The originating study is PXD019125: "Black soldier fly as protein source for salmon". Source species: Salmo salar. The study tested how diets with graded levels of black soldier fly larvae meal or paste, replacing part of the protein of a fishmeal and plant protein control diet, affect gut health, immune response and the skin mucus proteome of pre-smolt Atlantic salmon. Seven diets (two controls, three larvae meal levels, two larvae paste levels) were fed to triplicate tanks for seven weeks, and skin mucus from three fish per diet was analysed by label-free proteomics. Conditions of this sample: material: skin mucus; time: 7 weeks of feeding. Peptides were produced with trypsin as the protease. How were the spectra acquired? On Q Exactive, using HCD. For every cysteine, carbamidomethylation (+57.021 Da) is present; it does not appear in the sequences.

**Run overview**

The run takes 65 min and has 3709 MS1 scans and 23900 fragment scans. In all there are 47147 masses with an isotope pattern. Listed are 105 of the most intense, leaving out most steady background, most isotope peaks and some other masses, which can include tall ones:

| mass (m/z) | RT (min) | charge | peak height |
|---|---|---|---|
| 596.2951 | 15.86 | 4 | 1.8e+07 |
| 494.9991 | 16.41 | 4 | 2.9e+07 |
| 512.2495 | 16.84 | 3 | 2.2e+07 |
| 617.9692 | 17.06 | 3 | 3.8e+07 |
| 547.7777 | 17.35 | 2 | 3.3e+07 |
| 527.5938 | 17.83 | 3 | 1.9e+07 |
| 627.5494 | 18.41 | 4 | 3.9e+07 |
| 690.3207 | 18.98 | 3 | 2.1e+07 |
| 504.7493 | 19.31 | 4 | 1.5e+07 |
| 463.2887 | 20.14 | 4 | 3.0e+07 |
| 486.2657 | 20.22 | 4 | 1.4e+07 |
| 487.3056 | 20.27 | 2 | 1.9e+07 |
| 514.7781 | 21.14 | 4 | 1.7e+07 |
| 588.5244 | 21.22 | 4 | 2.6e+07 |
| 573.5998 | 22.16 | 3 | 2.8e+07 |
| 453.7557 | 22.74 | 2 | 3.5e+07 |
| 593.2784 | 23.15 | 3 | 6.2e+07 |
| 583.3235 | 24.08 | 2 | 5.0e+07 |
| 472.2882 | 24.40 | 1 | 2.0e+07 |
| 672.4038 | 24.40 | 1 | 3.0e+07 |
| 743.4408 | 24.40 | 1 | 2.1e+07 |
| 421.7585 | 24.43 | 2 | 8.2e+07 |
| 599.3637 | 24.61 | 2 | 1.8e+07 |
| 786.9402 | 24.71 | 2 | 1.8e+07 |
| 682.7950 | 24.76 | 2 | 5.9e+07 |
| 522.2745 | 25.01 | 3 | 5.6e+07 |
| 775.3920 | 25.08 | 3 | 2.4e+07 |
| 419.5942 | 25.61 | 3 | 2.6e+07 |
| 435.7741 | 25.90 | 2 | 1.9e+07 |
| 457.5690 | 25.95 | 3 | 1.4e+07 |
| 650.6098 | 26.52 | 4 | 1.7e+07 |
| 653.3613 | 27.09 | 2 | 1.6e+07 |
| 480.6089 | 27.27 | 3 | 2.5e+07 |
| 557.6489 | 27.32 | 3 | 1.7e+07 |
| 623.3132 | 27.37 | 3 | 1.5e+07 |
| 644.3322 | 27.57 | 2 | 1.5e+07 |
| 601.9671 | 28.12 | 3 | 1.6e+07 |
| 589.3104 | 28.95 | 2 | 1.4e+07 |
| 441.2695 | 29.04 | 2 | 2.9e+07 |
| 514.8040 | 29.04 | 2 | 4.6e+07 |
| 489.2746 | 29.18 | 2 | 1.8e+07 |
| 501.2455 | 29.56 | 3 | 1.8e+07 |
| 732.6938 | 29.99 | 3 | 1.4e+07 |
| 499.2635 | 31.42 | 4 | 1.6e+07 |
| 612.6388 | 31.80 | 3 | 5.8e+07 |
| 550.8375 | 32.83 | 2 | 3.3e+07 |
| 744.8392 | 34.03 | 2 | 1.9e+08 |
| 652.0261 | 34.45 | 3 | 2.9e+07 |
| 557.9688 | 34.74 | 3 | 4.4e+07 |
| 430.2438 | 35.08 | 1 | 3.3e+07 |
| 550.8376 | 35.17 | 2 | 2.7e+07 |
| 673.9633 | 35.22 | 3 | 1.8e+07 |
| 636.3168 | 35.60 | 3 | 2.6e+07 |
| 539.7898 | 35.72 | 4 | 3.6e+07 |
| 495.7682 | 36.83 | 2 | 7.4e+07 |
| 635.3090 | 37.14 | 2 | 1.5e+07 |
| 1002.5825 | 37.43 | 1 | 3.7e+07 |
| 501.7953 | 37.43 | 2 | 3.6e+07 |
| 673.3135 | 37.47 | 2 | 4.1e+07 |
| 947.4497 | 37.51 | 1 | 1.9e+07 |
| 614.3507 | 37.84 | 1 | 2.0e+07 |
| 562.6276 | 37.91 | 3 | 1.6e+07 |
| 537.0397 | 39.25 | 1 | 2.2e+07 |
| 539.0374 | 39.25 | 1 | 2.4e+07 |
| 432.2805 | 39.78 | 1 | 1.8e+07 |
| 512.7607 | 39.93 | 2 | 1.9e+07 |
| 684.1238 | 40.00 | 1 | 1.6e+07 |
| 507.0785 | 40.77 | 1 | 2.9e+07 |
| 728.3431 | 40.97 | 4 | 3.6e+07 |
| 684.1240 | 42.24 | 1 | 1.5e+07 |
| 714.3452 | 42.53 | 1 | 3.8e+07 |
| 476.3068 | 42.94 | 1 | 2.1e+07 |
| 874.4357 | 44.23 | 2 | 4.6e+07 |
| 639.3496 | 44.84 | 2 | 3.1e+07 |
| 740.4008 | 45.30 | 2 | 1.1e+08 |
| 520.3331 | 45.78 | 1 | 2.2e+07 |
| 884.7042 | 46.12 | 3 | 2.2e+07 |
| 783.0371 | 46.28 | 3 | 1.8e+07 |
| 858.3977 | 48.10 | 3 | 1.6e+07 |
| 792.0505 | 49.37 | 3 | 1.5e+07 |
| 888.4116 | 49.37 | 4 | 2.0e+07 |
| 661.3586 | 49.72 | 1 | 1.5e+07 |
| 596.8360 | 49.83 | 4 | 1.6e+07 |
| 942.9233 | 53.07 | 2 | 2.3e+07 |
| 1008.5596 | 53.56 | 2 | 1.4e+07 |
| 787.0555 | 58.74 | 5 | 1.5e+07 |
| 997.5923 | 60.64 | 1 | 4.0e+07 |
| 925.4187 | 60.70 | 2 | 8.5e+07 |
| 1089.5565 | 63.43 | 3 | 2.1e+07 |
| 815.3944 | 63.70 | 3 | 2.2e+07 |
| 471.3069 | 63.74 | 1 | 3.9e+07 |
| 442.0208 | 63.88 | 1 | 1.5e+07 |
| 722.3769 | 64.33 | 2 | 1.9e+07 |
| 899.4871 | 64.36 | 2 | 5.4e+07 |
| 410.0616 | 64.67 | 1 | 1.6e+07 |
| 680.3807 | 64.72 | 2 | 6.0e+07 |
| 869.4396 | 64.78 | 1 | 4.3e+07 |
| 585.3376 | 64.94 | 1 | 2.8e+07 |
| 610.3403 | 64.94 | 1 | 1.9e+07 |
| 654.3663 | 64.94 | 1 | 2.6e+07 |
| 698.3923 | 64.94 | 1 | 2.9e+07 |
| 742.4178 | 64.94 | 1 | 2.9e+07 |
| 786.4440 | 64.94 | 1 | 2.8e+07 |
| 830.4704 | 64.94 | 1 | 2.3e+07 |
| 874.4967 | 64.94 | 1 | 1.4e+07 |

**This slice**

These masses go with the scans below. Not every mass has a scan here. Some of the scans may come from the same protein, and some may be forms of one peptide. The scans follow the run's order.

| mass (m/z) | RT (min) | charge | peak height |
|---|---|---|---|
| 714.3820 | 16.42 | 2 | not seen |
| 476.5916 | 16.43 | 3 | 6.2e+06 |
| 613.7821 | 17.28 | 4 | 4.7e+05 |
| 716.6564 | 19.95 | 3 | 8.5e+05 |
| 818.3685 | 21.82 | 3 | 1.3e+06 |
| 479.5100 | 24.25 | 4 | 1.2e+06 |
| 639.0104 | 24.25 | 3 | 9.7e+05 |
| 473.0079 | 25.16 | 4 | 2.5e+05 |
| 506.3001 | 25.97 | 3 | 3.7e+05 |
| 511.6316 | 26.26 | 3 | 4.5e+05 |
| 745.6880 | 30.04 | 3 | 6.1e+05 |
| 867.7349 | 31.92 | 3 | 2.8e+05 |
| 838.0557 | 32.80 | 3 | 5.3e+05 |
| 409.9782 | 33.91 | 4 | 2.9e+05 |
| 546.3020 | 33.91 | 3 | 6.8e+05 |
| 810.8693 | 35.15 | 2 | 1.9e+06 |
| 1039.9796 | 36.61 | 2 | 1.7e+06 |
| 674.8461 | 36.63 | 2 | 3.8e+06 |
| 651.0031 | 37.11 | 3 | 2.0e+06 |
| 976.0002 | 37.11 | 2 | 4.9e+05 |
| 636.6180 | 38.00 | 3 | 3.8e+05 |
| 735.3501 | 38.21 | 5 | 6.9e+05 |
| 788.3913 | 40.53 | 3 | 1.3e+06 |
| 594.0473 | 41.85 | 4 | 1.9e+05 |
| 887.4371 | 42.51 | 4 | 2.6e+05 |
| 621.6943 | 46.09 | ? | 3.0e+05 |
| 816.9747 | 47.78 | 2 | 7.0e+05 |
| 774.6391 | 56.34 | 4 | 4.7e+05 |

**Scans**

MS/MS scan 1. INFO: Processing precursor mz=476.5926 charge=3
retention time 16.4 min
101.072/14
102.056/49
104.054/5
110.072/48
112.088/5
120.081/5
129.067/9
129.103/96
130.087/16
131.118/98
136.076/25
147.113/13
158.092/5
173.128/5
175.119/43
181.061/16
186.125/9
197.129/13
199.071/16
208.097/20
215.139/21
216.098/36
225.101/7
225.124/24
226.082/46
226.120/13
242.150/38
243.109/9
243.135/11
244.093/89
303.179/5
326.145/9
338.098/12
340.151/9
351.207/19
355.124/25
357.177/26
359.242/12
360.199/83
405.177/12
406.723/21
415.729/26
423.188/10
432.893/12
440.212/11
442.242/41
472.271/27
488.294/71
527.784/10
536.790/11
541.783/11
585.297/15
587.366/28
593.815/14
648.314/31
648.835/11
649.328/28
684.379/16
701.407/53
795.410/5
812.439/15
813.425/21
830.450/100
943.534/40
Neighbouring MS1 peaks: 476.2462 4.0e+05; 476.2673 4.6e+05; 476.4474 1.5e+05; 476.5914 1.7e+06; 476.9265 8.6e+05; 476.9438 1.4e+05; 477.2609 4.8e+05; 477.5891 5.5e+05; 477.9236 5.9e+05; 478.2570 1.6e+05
Possible sequences:
1. LQNEIENVKGQR, 99%
Annotation:
m/z 101.072: imm(Q)
m/z 102.056: imm(E)
m/z 112.088: imm(R-NH3)
m/z 158.092: y1-NH3+
m/z 175.119: y1+
m/z 186.125: internal-KG
m/z 215.139: internal-EI-CO
m/z 216.098: internal-NE-CO
m/z 225.124: b2-NH3+
m/z 226.082: internal-NE-H2O
m/z 242.150: b2+
m/z 243.109: internal-QN
m/z 243.135: internal-EI
m/z 244.093: internal-NE
m/z 303.179: y2+
m/z 351.207: y6++
m/z 357.177: internal-NEI
m/z 360.199: y3+
m/z 406.723: y7-H2O++
m/z 415.729: y7++
m/z 472.271: y8++
m/z 488.294: y4+
m/z 527.784: y9-H2O++
m/z 536.790: y9++
m/z 585.297: y10-NH3++
m/z 587.366: y5+
m/z 593.815: y10++
m/z 648.835: y11-H2O++
m/z 649.328: y11-NH3++
m/z 684.379: y6-NH3+
m/z 701.407: y6+
m/z 812.439: y7-H2O+
m/z 813.425: y7-NH3+
m/z 830.450: y7+
m/z 943.534: y8+

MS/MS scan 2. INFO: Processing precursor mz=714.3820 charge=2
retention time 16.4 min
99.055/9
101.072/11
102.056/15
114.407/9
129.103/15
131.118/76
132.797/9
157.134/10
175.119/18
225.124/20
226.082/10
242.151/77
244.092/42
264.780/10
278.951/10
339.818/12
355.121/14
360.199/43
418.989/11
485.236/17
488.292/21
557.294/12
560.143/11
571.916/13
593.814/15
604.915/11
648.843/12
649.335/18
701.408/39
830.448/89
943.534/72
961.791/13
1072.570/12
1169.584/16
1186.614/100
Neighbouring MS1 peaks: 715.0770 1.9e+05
Same neutral mass as scan 1, at another charge and at about the same time. Recurring here: that scan's b2+, y1+, y3+, y4+, y6+, y7+, y8+ and y10++.
Possible sequences:
1. LQNEIENVKGQR, 99%
Annotation:
m/z 101.072: imm(Q)
m/z 102.056: imm(E)
m/z 175.119: y1+
m/z 225.124: b2-NH3+
m/z 226.082: internal-NE-H2O
m/z 242.151: b2+
m/z 244.092: internal-NE
m/z 360.199: y3+
m/z 485.236: b4+
m/z 488.292: y4+
m/z 593.814: y10++
m/z 648.843: y11-H2O++
m/z 649.335: y11-NH3++
m/z 701.408: y6+
m/z 830.448: y7+
m/z 943.534: y8+
m/z 1072.570: y9+
m/z 1169.584: y10-NH3+
m/z 1186.614: y10+

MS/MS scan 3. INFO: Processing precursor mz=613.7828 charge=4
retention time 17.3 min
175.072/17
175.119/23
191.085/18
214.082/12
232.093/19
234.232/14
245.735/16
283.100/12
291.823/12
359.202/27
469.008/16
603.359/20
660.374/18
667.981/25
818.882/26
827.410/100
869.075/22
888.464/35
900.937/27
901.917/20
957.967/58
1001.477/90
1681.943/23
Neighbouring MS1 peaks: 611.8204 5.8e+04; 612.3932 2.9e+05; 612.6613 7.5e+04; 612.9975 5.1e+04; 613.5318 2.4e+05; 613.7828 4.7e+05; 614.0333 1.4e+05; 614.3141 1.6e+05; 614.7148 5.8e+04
Possible sequences:
1. SSGSMSGGFGSSRGFSSGGGGGGGSVRK isolated at M+1, 90%
Annotation:
m/z 175.072: b2+
m/z 214.082: b3-H2O+
m/z 232.093: b3+
m/z 359.202: y8++
m/z 603.359: y6+
m/z 660.374: y7+
m/z 667.981: y23+++
m/z 818.882: y19-NH3++
m/z 827.410: y19++
m/z 888.464: y11+
m/z 900.937: y20++
m/z 957.967: y22++
m/z 1001.477: y23++

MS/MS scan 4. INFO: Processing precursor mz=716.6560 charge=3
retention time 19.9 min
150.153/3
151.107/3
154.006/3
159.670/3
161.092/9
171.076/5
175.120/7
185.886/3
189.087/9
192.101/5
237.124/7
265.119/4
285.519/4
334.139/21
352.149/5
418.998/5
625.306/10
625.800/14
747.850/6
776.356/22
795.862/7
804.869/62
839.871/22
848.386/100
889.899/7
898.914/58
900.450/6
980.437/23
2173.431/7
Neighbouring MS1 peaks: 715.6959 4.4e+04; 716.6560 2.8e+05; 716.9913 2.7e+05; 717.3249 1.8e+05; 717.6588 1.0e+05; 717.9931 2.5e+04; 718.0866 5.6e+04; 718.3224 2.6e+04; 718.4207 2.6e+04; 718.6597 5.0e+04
Possible sequences:
1. TSYTSGGGGMGGSMGGGGGTSIRR, 90%
Annotation:
m/z 161.092: a2+
m/z 171.076: b2-H2O+
m/z 175.120: y1+
m/z 189.087: b2+
m/z 237.124: internal-YT-CO
m/z 265.119: internal-YT
m/z 334.139: b3-H2O+
m/z 352.149: b3+
m/z 625.306: y14++
m/z 747.850: y17++
m/z 776.356: y18++
m/z 795.862: y19-H2O++
m/z 804.869: y19++
m/z 839.871: y20-NH3++
m/z 848.386: y20++
m/z 889.899: y21-H2O++
m/z 898.914: y21++
m/z 900.450: y10-NH3+
m/z 980.437: y22++

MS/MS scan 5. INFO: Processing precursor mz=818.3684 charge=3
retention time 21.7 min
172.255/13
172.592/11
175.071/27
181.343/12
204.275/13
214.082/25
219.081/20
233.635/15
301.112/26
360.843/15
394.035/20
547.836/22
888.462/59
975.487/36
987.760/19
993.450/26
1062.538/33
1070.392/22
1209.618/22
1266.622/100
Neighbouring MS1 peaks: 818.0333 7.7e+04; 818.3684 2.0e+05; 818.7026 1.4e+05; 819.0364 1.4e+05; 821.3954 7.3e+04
Possible sequences:
1. SSGSMSGGFGSSRGFSSGGGGGGGSVRK isolated at M+2, 60%
Annotation:
m/z 175.071: b2+
m/z 214.082: b3-H2O+
m/z 219.081: internal-SM
m/z 301.112: b4-H2O+
m/z 888.462: y11+
m/z 975.487: y12+
m/z 1062.538: y13+
m/z 1209.618: y14+
m/z 1266.622: y15+

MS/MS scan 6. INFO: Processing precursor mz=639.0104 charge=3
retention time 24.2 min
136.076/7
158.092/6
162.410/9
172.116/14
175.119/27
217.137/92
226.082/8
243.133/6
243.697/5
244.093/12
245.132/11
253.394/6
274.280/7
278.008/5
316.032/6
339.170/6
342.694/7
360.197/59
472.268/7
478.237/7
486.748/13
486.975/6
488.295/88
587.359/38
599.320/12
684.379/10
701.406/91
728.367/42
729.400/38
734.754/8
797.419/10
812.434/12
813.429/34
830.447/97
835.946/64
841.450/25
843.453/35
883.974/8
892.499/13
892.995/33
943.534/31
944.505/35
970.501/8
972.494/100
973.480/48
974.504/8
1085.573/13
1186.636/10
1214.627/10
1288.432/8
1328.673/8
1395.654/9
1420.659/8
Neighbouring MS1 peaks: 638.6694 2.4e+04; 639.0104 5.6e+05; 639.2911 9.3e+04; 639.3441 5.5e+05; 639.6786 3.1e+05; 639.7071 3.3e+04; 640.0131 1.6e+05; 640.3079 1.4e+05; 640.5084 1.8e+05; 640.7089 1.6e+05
Compared with scan 1, the neutral mass is about 487.25 Da heavier. Shared peaks include scan 1's y1+, y3+, y4+, y5+, y6+, y7+, y8+ and y8++. Moved by the same mass: that scan's b2+ to 729.400 (b6+ here).
Possible sequences:
1. MISRLQNEIENVKGQR, 99%
Annotation:
m/z 158.092: y1-NH3+
m/z 175.119: y1+
m/z 217.137: a2+
m/z 226.082: internal-NE-H2O
m/z 243.133: internal-EI
m/z 244.093: internal-NE
m/z 245.132: b2+
m/z 342.694: y6-NH3++
m/z 360.197: y3+
m/z 472.268: y8++
m/z 478.237: b8-NH3++
m/z 486.748: b8++
m/z 488.295: y4+
m/z 587.359: y5+
m/z 684.379: y6-NH3+
m/z 701.406: y6+
m/z 729.400: b6+
m/z 812.434: y7-H2O+
m/z 813.429: y7-NH3+
m/z 830.447: y7+
m/z 835.946: y14++
m/z 843.453: b7+
m/z 883.974: y15-NH3++
m/z 892.499: y15++
m/z 943.534: y8+
m/z 972.494: b8+
m/z 1085.573: b9+
m/z 1186.636: y10+
m/z 1214.627: b10+
m/z 1328.673: b11+

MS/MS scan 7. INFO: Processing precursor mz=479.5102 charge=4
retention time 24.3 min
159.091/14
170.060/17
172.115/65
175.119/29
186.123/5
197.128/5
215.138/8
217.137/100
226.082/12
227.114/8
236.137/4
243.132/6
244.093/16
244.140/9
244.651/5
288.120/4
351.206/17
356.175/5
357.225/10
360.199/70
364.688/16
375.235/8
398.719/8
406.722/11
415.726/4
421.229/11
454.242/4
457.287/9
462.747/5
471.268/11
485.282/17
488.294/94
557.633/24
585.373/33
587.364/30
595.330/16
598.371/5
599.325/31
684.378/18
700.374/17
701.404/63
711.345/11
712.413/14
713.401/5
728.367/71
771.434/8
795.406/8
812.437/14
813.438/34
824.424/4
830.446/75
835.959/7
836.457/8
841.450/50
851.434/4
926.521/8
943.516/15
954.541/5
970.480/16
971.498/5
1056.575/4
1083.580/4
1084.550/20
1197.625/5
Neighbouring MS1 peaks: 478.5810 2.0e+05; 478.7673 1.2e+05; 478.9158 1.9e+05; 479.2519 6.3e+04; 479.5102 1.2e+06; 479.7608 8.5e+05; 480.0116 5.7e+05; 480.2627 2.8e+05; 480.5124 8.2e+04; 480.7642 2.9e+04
The same neutral mass as scan 6, in a different charge state and at about the same time. Recurring here: scan 6's y1+, y3+, y4+, y5+, y6+, y7+ and y14++.
Possible sequences:
1. MISRLQNEIENVKGQR, 99%
Annotation:
m/z 175.119: y1+
m/z 186.123: internal-KG
m/z 215.138: internal-EI-CO
m/z 217.137: a2+
m/z 226.082: internal-NE-H2O
m/z 236.137: y4-NH3++
m/z 243.132: internal-EI
m/z 244.093: internal-NE
m/z 244.140: internal-SR
m/z 244.651: y4++
m/z 351.206: y6++
m/z 357.225: internal-ISR
m/z 360.199: y3+
m/z 406.722: y7-H2O++
m/z 415.726: y7++
m/z 471.268: y4-NH3+
m/z 485.282: internal-SRLQ
m/z 488.294: y4+
m/z 557.633: y14+++
m/z 587.364: y5+
m/z 595.330: y15+++
m/z 684.378: y6-NH3+
m/z 701.404: y6+
m/z 812.437: y7-H2O+
m/z 830.446: y7+
m/z 835.959: y14++
m/z 836.457: y14++ isotope

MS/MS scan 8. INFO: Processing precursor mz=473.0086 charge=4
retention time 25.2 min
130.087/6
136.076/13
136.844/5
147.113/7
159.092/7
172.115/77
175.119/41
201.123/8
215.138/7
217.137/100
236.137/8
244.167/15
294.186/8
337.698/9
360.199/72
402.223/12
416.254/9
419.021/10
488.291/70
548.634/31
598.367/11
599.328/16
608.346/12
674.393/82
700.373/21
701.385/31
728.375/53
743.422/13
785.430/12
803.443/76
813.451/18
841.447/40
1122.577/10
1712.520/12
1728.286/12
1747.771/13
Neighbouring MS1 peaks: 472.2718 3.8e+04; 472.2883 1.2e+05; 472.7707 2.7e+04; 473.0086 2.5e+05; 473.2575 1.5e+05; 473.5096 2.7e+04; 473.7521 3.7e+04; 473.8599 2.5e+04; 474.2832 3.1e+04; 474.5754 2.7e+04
Possible sequences:
1. MISRLQNEIESVKGQR isolated at M+1, 90%
Annotation:
m/z 175.119: y1+
m/z 201.123: internal-IS
m/z 217.137: a2+
m/z 236.137: y4-NH3++
m/z 294.186: y5++
m/z 337.698: y6++
m/z 360.199: y3+
m/z 402.223: y7++
m/z 488.291: y4+
m/z 548.634: y14+++
m/z 674.393: y6+
m/z 785.430: y7-H2O+
m/z 803.443: y7+
m/z 813.451: y14-H2O++

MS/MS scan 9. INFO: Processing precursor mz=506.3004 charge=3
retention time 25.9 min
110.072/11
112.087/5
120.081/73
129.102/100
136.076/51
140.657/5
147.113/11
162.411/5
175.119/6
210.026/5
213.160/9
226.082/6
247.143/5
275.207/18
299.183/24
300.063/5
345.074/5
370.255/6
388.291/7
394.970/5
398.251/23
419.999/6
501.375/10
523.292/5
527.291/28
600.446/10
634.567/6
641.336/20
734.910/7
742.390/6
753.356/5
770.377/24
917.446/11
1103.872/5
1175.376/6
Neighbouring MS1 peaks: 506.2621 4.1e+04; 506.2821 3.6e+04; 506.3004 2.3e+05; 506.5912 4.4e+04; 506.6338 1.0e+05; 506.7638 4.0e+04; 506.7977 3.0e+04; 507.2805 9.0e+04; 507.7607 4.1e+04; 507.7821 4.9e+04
Possible sequences:
1. RAAVENEFVLLKK, 99%
Annotation:
m/z 112.087: imm(R-NH3)
m/z 120.081: imm(F)
m/z 129.102: y1-H2O+
m/z 147.113: y1+
m/z 213.160: internal-VL
m/z 247.143: internal-FV
m/z 275.207: y2+
m/z 299.183: b3+
m/z 370.255: a4+
m/z 388.291: y3+
m/z 398.251: b4+
m/z 501.375: y4+
m/z 527.291: b5+
m/z 600.446: y5+
m/z 641.336: b6+
m/z 753.356: b7-NH3+
m/z 770.377: b7+
m/z 917.446: b8+

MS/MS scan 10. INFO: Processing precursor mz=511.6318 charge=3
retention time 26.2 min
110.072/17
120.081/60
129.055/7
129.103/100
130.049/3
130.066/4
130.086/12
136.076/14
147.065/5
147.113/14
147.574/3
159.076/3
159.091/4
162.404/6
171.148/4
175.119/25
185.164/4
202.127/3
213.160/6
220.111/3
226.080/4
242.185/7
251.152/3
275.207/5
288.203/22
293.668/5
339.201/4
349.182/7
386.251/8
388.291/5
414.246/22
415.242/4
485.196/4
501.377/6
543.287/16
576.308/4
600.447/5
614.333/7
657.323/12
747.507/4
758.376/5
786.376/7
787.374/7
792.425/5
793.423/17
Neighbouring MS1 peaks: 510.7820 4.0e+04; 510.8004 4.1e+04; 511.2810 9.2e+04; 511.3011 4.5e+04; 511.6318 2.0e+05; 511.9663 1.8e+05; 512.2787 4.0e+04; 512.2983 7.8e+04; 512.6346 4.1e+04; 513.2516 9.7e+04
Possible sequences:
1. RASVENEFVLLKK, 99%
Annotation:
m/z 120.081: imm(F)
m/z 129.103: y1-H2O+
m/z 130.086: y1-NH3+
m/z 147.113: y1+
m/z 275.207: y2+
m/z 386.251: a4+
m/z 388.291: y3+
m/z 414.246: b4+
m/z 501.377: y4+
m/z 543.287: b5+
m/z 600.447: y5+
m/z 657.323: b6+
m/z 747.507: y6+
m/z 758.376: a7+
m/z 786.376: b7+
m/z 787.374: b7+ isotope

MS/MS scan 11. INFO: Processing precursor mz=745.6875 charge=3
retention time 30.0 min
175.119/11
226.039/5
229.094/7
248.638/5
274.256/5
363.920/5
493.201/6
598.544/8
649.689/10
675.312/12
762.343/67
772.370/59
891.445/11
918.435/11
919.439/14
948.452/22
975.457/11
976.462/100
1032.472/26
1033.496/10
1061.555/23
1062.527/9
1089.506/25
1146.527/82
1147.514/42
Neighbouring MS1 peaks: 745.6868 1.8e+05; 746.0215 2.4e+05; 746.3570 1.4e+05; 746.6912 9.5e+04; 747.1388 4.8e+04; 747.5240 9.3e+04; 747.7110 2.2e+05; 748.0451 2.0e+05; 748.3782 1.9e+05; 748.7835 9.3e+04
Possible sequences:
1. RSVGGSGGGGFGLGGGGGVSSYSYR, 90%
Annotation:
m/z 175.119: y1+
m/z 229.094: internal-GGGG
m/z 675.312: y5+
m/z 762.343: y6+
m/z 772.370: b10+
m/z 891.445: a11+
m/z 918.435: y8+
m/z 919.439: b11+
m/z 975.457: y9+
m/z 976.462: b12+
m/z 1032.472: y10+
m/z 1089.506: y11+
m/z 1146.527: y12+

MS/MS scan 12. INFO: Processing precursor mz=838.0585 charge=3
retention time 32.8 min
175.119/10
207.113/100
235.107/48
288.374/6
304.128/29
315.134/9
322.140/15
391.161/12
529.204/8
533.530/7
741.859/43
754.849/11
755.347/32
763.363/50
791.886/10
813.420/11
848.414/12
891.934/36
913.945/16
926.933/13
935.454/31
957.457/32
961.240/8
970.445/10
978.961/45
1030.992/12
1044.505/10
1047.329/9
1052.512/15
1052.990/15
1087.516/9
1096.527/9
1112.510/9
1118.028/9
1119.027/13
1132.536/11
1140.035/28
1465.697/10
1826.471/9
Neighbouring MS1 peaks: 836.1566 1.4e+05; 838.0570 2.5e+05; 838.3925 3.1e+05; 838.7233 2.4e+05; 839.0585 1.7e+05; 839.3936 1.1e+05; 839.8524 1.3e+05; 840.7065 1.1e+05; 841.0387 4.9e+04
Possible sequences:
1. SFSSFSSSAVPMGSSR[Deamidated]MSSSSVRR, 25%
2. SFSSFSSSAVPMGSSRMSSSSVR[Deamidated]R, 15%
The peaks do not settle the modification site.
Annotation (best match):
m/z 175.119: y1+
m/z 207.113: a2+
m/z 235.107: b2+
m/z 304.128: b3-H2O+
m/z 322.140: b3+
m/z 391.161: b4-H2O+
m/z 754.849: y14-NH3++
m/z 763.363: y14++
m/z 848.414: y16++
m/z 891.934: y17++
m/z 926.933: y18-NH3++
m/z 935.454: y18++
m/z 970.445: y19-NH3++
m/z 978.961: y19++

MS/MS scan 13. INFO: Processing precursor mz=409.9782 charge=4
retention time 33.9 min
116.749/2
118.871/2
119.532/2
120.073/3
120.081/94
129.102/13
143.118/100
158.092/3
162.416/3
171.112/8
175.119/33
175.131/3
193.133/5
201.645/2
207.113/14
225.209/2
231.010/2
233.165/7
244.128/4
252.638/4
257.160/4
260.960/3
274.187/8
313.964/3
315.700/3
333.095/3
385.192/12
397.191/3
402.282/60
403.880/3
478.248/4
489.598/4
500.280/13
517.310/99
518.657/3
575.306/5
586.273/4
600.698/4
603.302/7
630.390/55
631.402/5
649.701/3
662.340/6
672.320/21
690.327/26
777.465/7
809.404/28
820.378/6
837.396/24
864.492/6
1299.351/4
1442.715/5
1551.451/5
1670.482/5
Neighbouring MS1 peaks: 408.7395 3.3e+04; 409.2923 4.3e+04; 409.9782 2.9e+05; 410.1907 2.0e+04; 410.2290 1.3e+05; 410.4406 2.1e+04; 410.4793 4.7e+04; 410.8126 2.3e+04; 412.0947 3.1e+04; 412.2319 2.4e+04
Possible sequences:
1. GLNNRFASFIDKVR, 99%
Annotation:
m/z 120.081: imm(F)
m/z 143.118: a2+
m/z 158.092: y1-NH3+
m/z 171.112: b2+
m/z 175.119: y1+
m/z 193.133: y3-NH3++
m/z 201.645: y3++
m/z 244.128: internal-DK
m/z 257.160: a3+
m/z 274.187: y2+
m/z 315.700: y5++
m/z 385.192: internal-NNR
m/z 402.282: y3+
m/z 489.598: y12+++
m/z 500.280: y4-NH3+
m/z 517.310: y4+
m/z 630.390: y5+
m/z 777.465: y6+
m/z 864.492: y7+

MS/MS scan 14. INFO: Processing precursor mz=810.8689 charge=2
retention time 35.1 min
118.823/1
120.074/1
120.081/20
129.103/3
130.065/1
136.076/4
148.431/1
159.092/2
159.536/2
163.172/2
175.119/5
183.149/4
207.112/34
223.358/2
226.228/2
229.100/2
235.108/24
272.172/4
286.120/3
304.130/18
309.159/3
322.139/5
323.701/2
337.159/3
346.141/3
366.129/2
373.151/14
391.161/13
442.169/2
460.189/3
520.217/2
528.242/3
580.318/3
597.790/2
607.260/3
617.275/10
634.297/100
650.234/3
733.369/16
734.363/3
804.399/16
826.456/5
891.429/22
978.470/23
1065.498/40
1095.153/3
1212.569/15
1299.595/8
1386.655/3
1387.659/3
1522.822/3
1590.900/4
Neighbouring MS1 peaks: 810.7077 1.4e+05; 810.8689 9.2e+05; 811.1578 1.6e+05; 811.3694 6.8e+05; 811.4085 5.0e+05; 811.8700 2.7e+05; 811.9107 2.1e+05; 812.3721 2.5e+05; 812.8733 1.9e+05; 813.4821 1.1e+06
Possible sequences:
1. SFSSFSSSAVPMGSSR, 99%
Annotation:
m/z 120.081: imm(F)
m/z 175.119: y1+
m/z 207.112: a2+
m/z 229.100: internal-PM
m/z 235.108: b2+
m/z 286.120: internal-PMG
m/z 304.130: b3-H2O+
m/z 322.139: b3+
m/z 373.151: internal-PMGS
m/z 391.161: b4-H2O+
m/z 460.189: internal-PMGSS
m/z 520.217: y5-NH3+
m/z 597.790: y12-H2O++
m/z 617.275: y6-NH3+
m/z 634.297: y6+
m/z 733.369: y7+
m/z 804.399: y8+
m/z 891.429: y9+
m/z 978.470: y10+
m/z 1065.498: y11+
m/z 1212.569: y12+
m/z 1299.595: y13+
m/z 1386.655: y14+
m/z 1387.659: y14+ isotope

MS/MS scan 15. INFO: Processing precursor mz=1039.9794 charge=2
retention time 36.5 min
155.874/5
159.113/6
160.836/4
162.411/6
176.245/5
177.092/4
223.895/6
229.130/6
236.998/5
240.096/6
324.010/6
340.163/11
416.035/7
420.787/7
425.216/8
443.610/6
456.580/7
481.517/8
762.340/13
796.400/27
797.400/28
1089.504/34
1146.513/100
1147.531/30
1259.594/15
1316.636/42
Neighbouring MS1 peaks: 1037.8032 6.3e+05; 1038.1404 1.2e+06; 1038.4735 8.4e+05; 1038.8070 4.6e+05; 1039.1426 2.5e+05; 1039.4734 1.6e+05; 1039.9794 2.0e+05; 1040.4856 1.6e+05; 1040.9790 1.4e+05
Compared with scan 11, this peptide measures about 156.10 Da lighter. Shared peaks include scan 11's y6+, y11+ and y12+.
Possible sequences:
1. SVGGSGGGGFGLGGGGGVSSYSYR, 90%
Annotation:
m/z 159.113: a2+
m/z 425.216: y3+
m/z 762.340: y6+
m/z 1089.504: y11+
m/z 1146.513: y12+
m/z 1259.594: y13+
m/z 1316.636: y14+

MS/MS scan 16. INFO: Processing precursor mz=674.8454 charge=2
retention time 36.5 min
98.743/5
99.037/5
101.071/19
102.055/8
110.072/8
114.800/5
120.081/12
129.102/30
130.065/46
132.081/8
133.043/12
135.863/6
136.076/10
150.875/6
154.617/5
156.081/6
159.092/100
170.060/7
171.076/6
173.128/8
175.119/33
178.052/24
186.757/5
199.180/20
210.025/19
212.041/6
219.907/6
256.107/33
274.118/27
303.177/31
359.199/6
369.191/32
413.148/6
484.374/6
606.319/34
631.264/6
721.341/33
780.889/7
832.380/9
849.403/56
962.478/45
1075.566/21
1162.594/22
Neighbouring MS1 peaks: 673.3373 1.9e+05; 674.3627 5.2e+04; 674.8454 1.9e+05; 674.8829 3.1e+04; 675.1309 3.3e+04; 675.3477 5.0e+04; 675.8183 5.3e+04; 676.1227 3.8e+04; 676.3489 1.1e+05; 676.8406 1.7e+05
Possible sequences:
1. WSLLQDQTTTR, 99%
Annotation:
m/z 101.071: imm(Q)
m/z 159.092: imm(W)
m/z 175.119: y1+
m/z 256.107: b2-H2O+
m/z 274.118: b2+
m/z 359.199: y3-H2O+
m/z 369.191: b3-H2O+
m/z 606.319: y5+
m/z 721.341: y6+
m/z 832.380: y7-NH3+
m/z 849.403: y7+
m/z 962.478: y8+
m/z 1075.566: y9+
m/z 1162.594: y10+

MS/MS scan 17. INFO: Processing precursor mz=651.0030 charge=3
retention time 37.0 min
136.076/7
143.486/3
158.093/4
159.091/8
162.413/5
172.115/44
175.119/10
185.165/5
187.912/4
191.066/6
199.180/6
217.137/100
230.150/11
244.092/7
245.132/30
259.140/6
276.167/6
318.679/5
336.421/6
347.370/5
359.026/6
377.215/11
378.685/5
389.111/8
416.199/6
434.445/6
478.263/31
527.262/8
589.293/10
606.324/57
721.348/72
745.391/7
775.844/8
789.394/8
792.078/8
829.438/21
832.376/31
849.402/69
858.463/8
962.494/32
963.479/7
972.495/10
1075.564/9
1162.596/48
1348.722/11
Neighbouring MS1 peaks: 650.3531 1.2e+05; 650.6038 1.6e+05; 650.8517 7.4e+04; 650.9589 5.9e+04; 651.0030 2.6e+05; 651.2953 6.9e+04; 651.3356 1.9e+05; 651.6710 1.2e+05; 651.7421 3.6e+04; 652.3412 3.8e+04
Against scan 16, the neutral mass is about 602.31 Da heavier. Shared peaks include that scan's y1+, y5+, y6+, y7+, y8+, y9+ and y10+.
Possible sequences:
1. MLETKWSLLQDQTTTR, 99%
Annotation:
m/z 158.093: y1-NH3+
m/z 159.091: imm(W)
m/z 175.119: y1+
m/z 217.137: a2+
m/z 230.150: internal-TK
m/z 244.092: internal-QD
m/z 245.132: b2+
m/z 259.140: y2-NH3+
m/z 276.167: y2+
m/z 377.215: y3+
m/z 416.199: y7-H2O++
m/z 478.263: y4+
m/z 589.293: y5-NH3+
m/z 606.324: y5+
m/z 721.348: y6+
m/z 789.394: b6+
m/z 832.376: y7-NH3+
m/z 849.402: y7+
m/z 962.494: y8+
m/z 972.495: b8-NH3+
m/z 1075.564: y9+
m/z 1162.596: y10+

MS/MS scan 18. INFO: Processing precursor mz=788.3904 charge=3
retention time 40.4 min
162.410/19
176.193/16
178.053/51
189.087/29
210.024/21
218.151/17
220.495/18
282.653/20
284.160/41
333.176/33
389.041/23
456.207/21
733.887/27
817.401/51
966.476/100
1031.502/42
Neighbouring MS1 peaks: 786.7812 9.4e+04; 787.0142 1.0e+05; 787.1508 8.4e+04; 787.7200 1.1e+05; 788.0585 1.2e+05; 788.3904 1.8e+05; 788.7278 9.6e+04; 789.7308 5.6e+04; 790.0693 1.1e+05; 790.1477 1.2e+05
Possible sequences:
1. STLEGQIAEAEERGEMAVKDAK isolated at M+1, 60%
Annotation:
m/z 189.087: b2+
m/z 218.151: y2+
m/z 284.160: b3-H2O+
m/z 333.176: y3+
m/z 817.401: y15++
m/z 966.476: y18++

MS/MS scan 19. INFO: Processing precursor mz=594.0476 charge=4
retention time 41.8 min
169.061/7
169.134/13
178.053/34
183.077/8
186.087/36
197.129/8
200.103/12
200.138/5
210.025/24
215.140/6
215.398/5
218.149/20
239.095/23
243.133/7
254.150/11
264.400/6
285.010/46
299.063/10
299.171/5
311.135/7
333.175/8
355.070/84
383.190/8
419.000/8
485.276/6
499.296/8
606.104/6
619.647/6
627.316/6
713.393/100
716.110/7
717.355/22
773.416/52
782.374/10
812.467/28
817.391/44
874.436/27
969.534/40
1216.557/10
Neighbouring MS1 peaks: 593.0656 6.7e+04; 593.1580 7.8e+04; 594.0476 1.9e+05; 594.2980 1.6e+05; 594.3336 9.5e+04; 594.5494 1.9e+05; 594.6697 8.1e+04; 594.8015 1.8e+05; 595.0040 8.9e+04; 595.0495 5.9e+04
Possible sequences:
1. ANLEAQIAEAEERGEMAVKDAK, 90%
Annotation:
m/z 169.061: b2-NH3+
m/z 186.087: b2+
m/z 200.138: y2-H2O+
m/z 218.149: y2+
m/z 299.171: b3+
m/z 333.175: y3+
m/z 627.316: b6+
m/z 717.355: y13++
m/z 817.391: y15++
m/z 874.436: y8-NH3+

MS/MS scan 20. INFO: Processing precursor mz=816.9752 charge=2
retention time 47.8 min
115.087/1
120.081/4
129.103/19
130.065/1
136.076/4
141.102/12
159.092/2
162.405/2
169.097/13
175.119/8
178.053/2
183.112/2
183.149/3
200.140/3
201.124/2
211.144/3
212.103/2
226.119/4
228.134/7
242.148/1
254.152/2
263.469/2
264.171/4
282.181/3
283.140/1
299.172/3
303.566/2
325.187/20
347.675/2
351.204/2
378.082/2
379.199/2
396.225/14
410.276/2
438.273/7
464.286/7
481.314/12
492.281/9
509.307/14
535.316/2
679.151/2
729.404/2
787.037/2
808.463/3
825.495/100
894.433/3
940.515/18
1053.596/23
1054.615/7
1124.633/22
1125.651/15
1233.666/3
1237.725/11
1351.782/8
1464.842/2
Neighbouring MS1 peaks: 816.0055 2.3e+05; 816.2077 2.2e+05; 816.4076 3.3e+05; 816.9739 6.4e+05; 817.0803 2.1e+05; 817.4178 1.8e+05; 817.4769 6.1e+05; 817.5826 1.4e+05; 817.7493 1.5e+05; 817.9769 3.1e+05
Possible sequences:
1. APLNLAIDPNIQVVR, 99%
Annotation:
m/z 141.102: a2+
m/z 169.097: b2+
m/z 175.119: y1+
m/z 183.149: internal-PL-CO
m/z 200.140: internal-LN-CO
m/z 211.144: internal-PL
m/z 212.103: internal-PN
m/z 228.134: internal-LN
m/z 242.148: internal-IQ
m/z 264.171: b3-H2O+
m/z 282.181: b3+
m/z 299.172: internal-NLA
m/z 325.187: internal-PLN
m/z 379.199: b4-NH3+
m/z 396.225: b4+
m/z 438.273: internal-PLNL
m/z 481.314: a5+
m/z 492.281: b5-NH3+
m/z 509.307: b5+
m/z 808.463: b8+
m/z 825.495: y7+
m/z 940.515: y8+
m/z 1053.596: y9+
m/z 1124.633: y10+
m/z 1237.725: y11+
m/z 1351.782: y12+
m/z 1464.842: y13+

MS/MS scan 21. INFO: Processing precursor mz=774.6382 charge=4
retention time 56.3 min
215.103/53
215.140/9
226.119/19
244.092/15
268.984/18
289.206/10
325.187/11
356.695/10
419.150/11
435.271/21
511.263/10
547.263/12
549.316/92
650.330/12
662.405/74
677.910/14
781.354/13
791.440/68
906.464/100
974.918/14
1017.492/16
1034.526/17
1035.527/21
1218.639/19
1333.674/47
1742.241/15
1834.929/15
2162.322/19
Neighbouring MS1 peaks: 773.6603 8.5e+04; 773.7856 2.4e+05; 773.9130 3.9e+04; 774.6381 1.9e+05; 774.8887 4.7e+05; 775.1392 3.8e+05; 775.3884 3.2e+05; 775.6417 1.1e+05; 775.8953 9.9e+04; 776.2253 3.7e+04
Possible sequences:
1. DVDGAYMNKVELEAKVDALQDEINFLR, 90%
Annotation:
m/z 215.103: b2+
m/z 244.092: internal-QD
m/z 435.271: y3+
m/z 549.316: y4+
m/z 662.405: y5+
m/z 791.440: y6+
m/z 906.464: y7+
m/z 1017.492: y8-NH3+
m/z 1034.526: y8+
m/z 1035.527: y8+ isotope
m/z 1218.639: y10+
m/z 1333.674: y11+

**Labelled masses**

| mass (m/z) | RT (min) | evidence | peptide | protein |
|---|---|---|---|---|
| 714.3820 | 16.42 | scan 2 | LQNEIENVKGQR | Keratin, type II cytoskeletal cochleal (A0A1S3MHY1) (or a close relative) |
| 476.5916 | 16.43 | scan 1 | LQNEIENVKGQR | Keratin, type II cytoskeletal cochleal (A0A1S3MHY1) (or a close relative) |
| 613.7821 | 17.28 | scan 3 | SSGSMSGGFGSSRGFSSGGGGGGGSVRK isolated at M+1 | Keratin, type II cytoskeletal cochleal (A0A1S3MHY1) (or a close relative) |
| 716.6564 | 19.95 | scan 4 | TSYTSGGGGMGGSMGGGGGTSIRR | a variant or close relative of Keratin, type II cytoskeletal cochleal (A0A1S3MHY1) |
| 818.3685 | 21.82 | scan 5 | SSGSMSGGFGSSRGFSSGGGGGGGSVRK isolated at M+2 (uncertain) | Keratin, type II cytoskeletal cochleal (A0A1S3MHY1) (or a close relative), if the peptide is right |
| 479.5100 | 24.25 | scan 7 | MISRLQNEIENVKGQR | Keratin, type II cytoskeletal cochleal (A0A1S3MHY1) (or a close relative) |
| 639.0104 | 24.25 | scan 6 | MISRLQNEIENVKGQR | Keratin, type II cytoskeletal cochleal (A0A1S3MHY1) (or a close relative) |
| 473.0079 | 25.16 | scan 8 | MISRLQNEIESVKGQR isolated at M+1 | a variant or close relative of Keratin, type II cytoskeletal cochleal (A0A1S3MHY1) |
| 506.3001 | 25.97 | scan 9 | RAAVENEFVLLKK | a variant or close relative of Keratin, type II cytoskeletal cochleal (A0A1S3MHY1) |
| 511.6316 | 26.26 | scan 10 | RASVENEFVLLKK | Keratin, type II cytoskeletal cochleal (A0A1S3MHY1) (or a close relative) |
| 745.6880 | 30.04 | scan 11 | RSVGGSGGGGFGLGGGGGVSSYSYR | Keratin, type II cytoskeletal cochleal (A0A1S3MHY1) (or a close relative) |
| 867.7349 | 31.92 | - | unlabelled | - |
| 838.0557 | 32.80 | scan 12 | SFSSFSSSAVPMGSSR[Deamidated]MSSSSVRR (only a guess) | Keratin, type II cytoskeletal cochleal (A0A1S3MHY1) (or a close relative), if the peptide is right |
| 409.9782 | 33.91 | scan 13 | GLNNRFASFIDKVR | Keratin, type II cytoskeletal cochleal (A0A1S3MHY1) (or a close relative) |
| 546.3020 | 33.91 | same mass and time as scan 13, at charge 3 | GLNNRFASFIDKVR | Keratin, type II cytoskeletal cochleal (A0A1S3MHY1) (or a close relative) |
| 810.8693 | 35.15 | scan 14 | SFSSFSSSAVPMGSSR | Keratin, type II cytoskeletal cochleal (A0A1S3MHY1) (or a close relative) |
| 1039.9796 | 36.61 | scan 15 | SVGGSGGGGFGLGGGGGVSSYSYR | Keratin, type II cytoskeletal cochleal (A0A1S3MHY1) (or a close relative) |
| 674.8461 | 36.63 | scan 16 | WSLLQDQTTTR | Keratin, type II cytoskeletal cochleal (A0A1S3MHY1) (or a close relative) |
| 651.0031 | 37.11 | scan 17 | MLETKWSLLQDQTTTR | Keratin, type II cytoskeletal cochleal (A0A1S3MHY1) (or a close relative) |
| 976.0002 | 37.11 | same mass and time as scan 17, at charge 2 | MLETKWSLLQDQTTTR | Keratin, type II cytoskeletal cochleal (A0A1S3MHY1) (or a close relative) |
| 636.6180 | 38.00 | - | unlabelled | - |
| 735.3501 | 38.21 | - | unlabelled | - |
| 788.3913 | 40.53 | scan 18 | STLEGQIAEAEERGEMAVKDAK isolated at M+1 (uncertain) | a variant or close relative of Keratin, type II cytoskeletal cochleal (A0A1S3MHY1), if the peptide is right |
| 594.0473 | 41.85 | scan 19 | ANLEAQIAEAEERGEMAVKDAK | a variant or close relative of Keratin, type II cytoskeletal cochleal (A0A1S3MHY1) |
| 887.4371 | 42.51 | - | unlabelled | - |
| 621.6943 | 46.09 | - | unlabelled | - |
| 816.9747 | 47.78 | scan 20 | APLNLAIDPNIQVVR | a variant or close relative of Keratin, type II cytoskeletal cochleal (A0A1S3MHY1) |
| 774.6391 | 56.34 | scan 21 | DVDGAYMNKVELEAKVDALQDEINFLR | a variant or close relative of Keratin, type II cytoskeletal cochleal (A0A1S3MHY1) |

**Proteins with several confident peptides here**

- Scans 1, 2, 3, 4, 6, 7, 8, 9, 10, 11, 13, 14, 15, 16, 17, 19, 20 and 21: 16 peptides of Keratin, type II cytoskeletal cochleal (LOC106572750, A0A1S3MHY1) or of its close relatives. Scans 5, 12 and 18 may belong here too.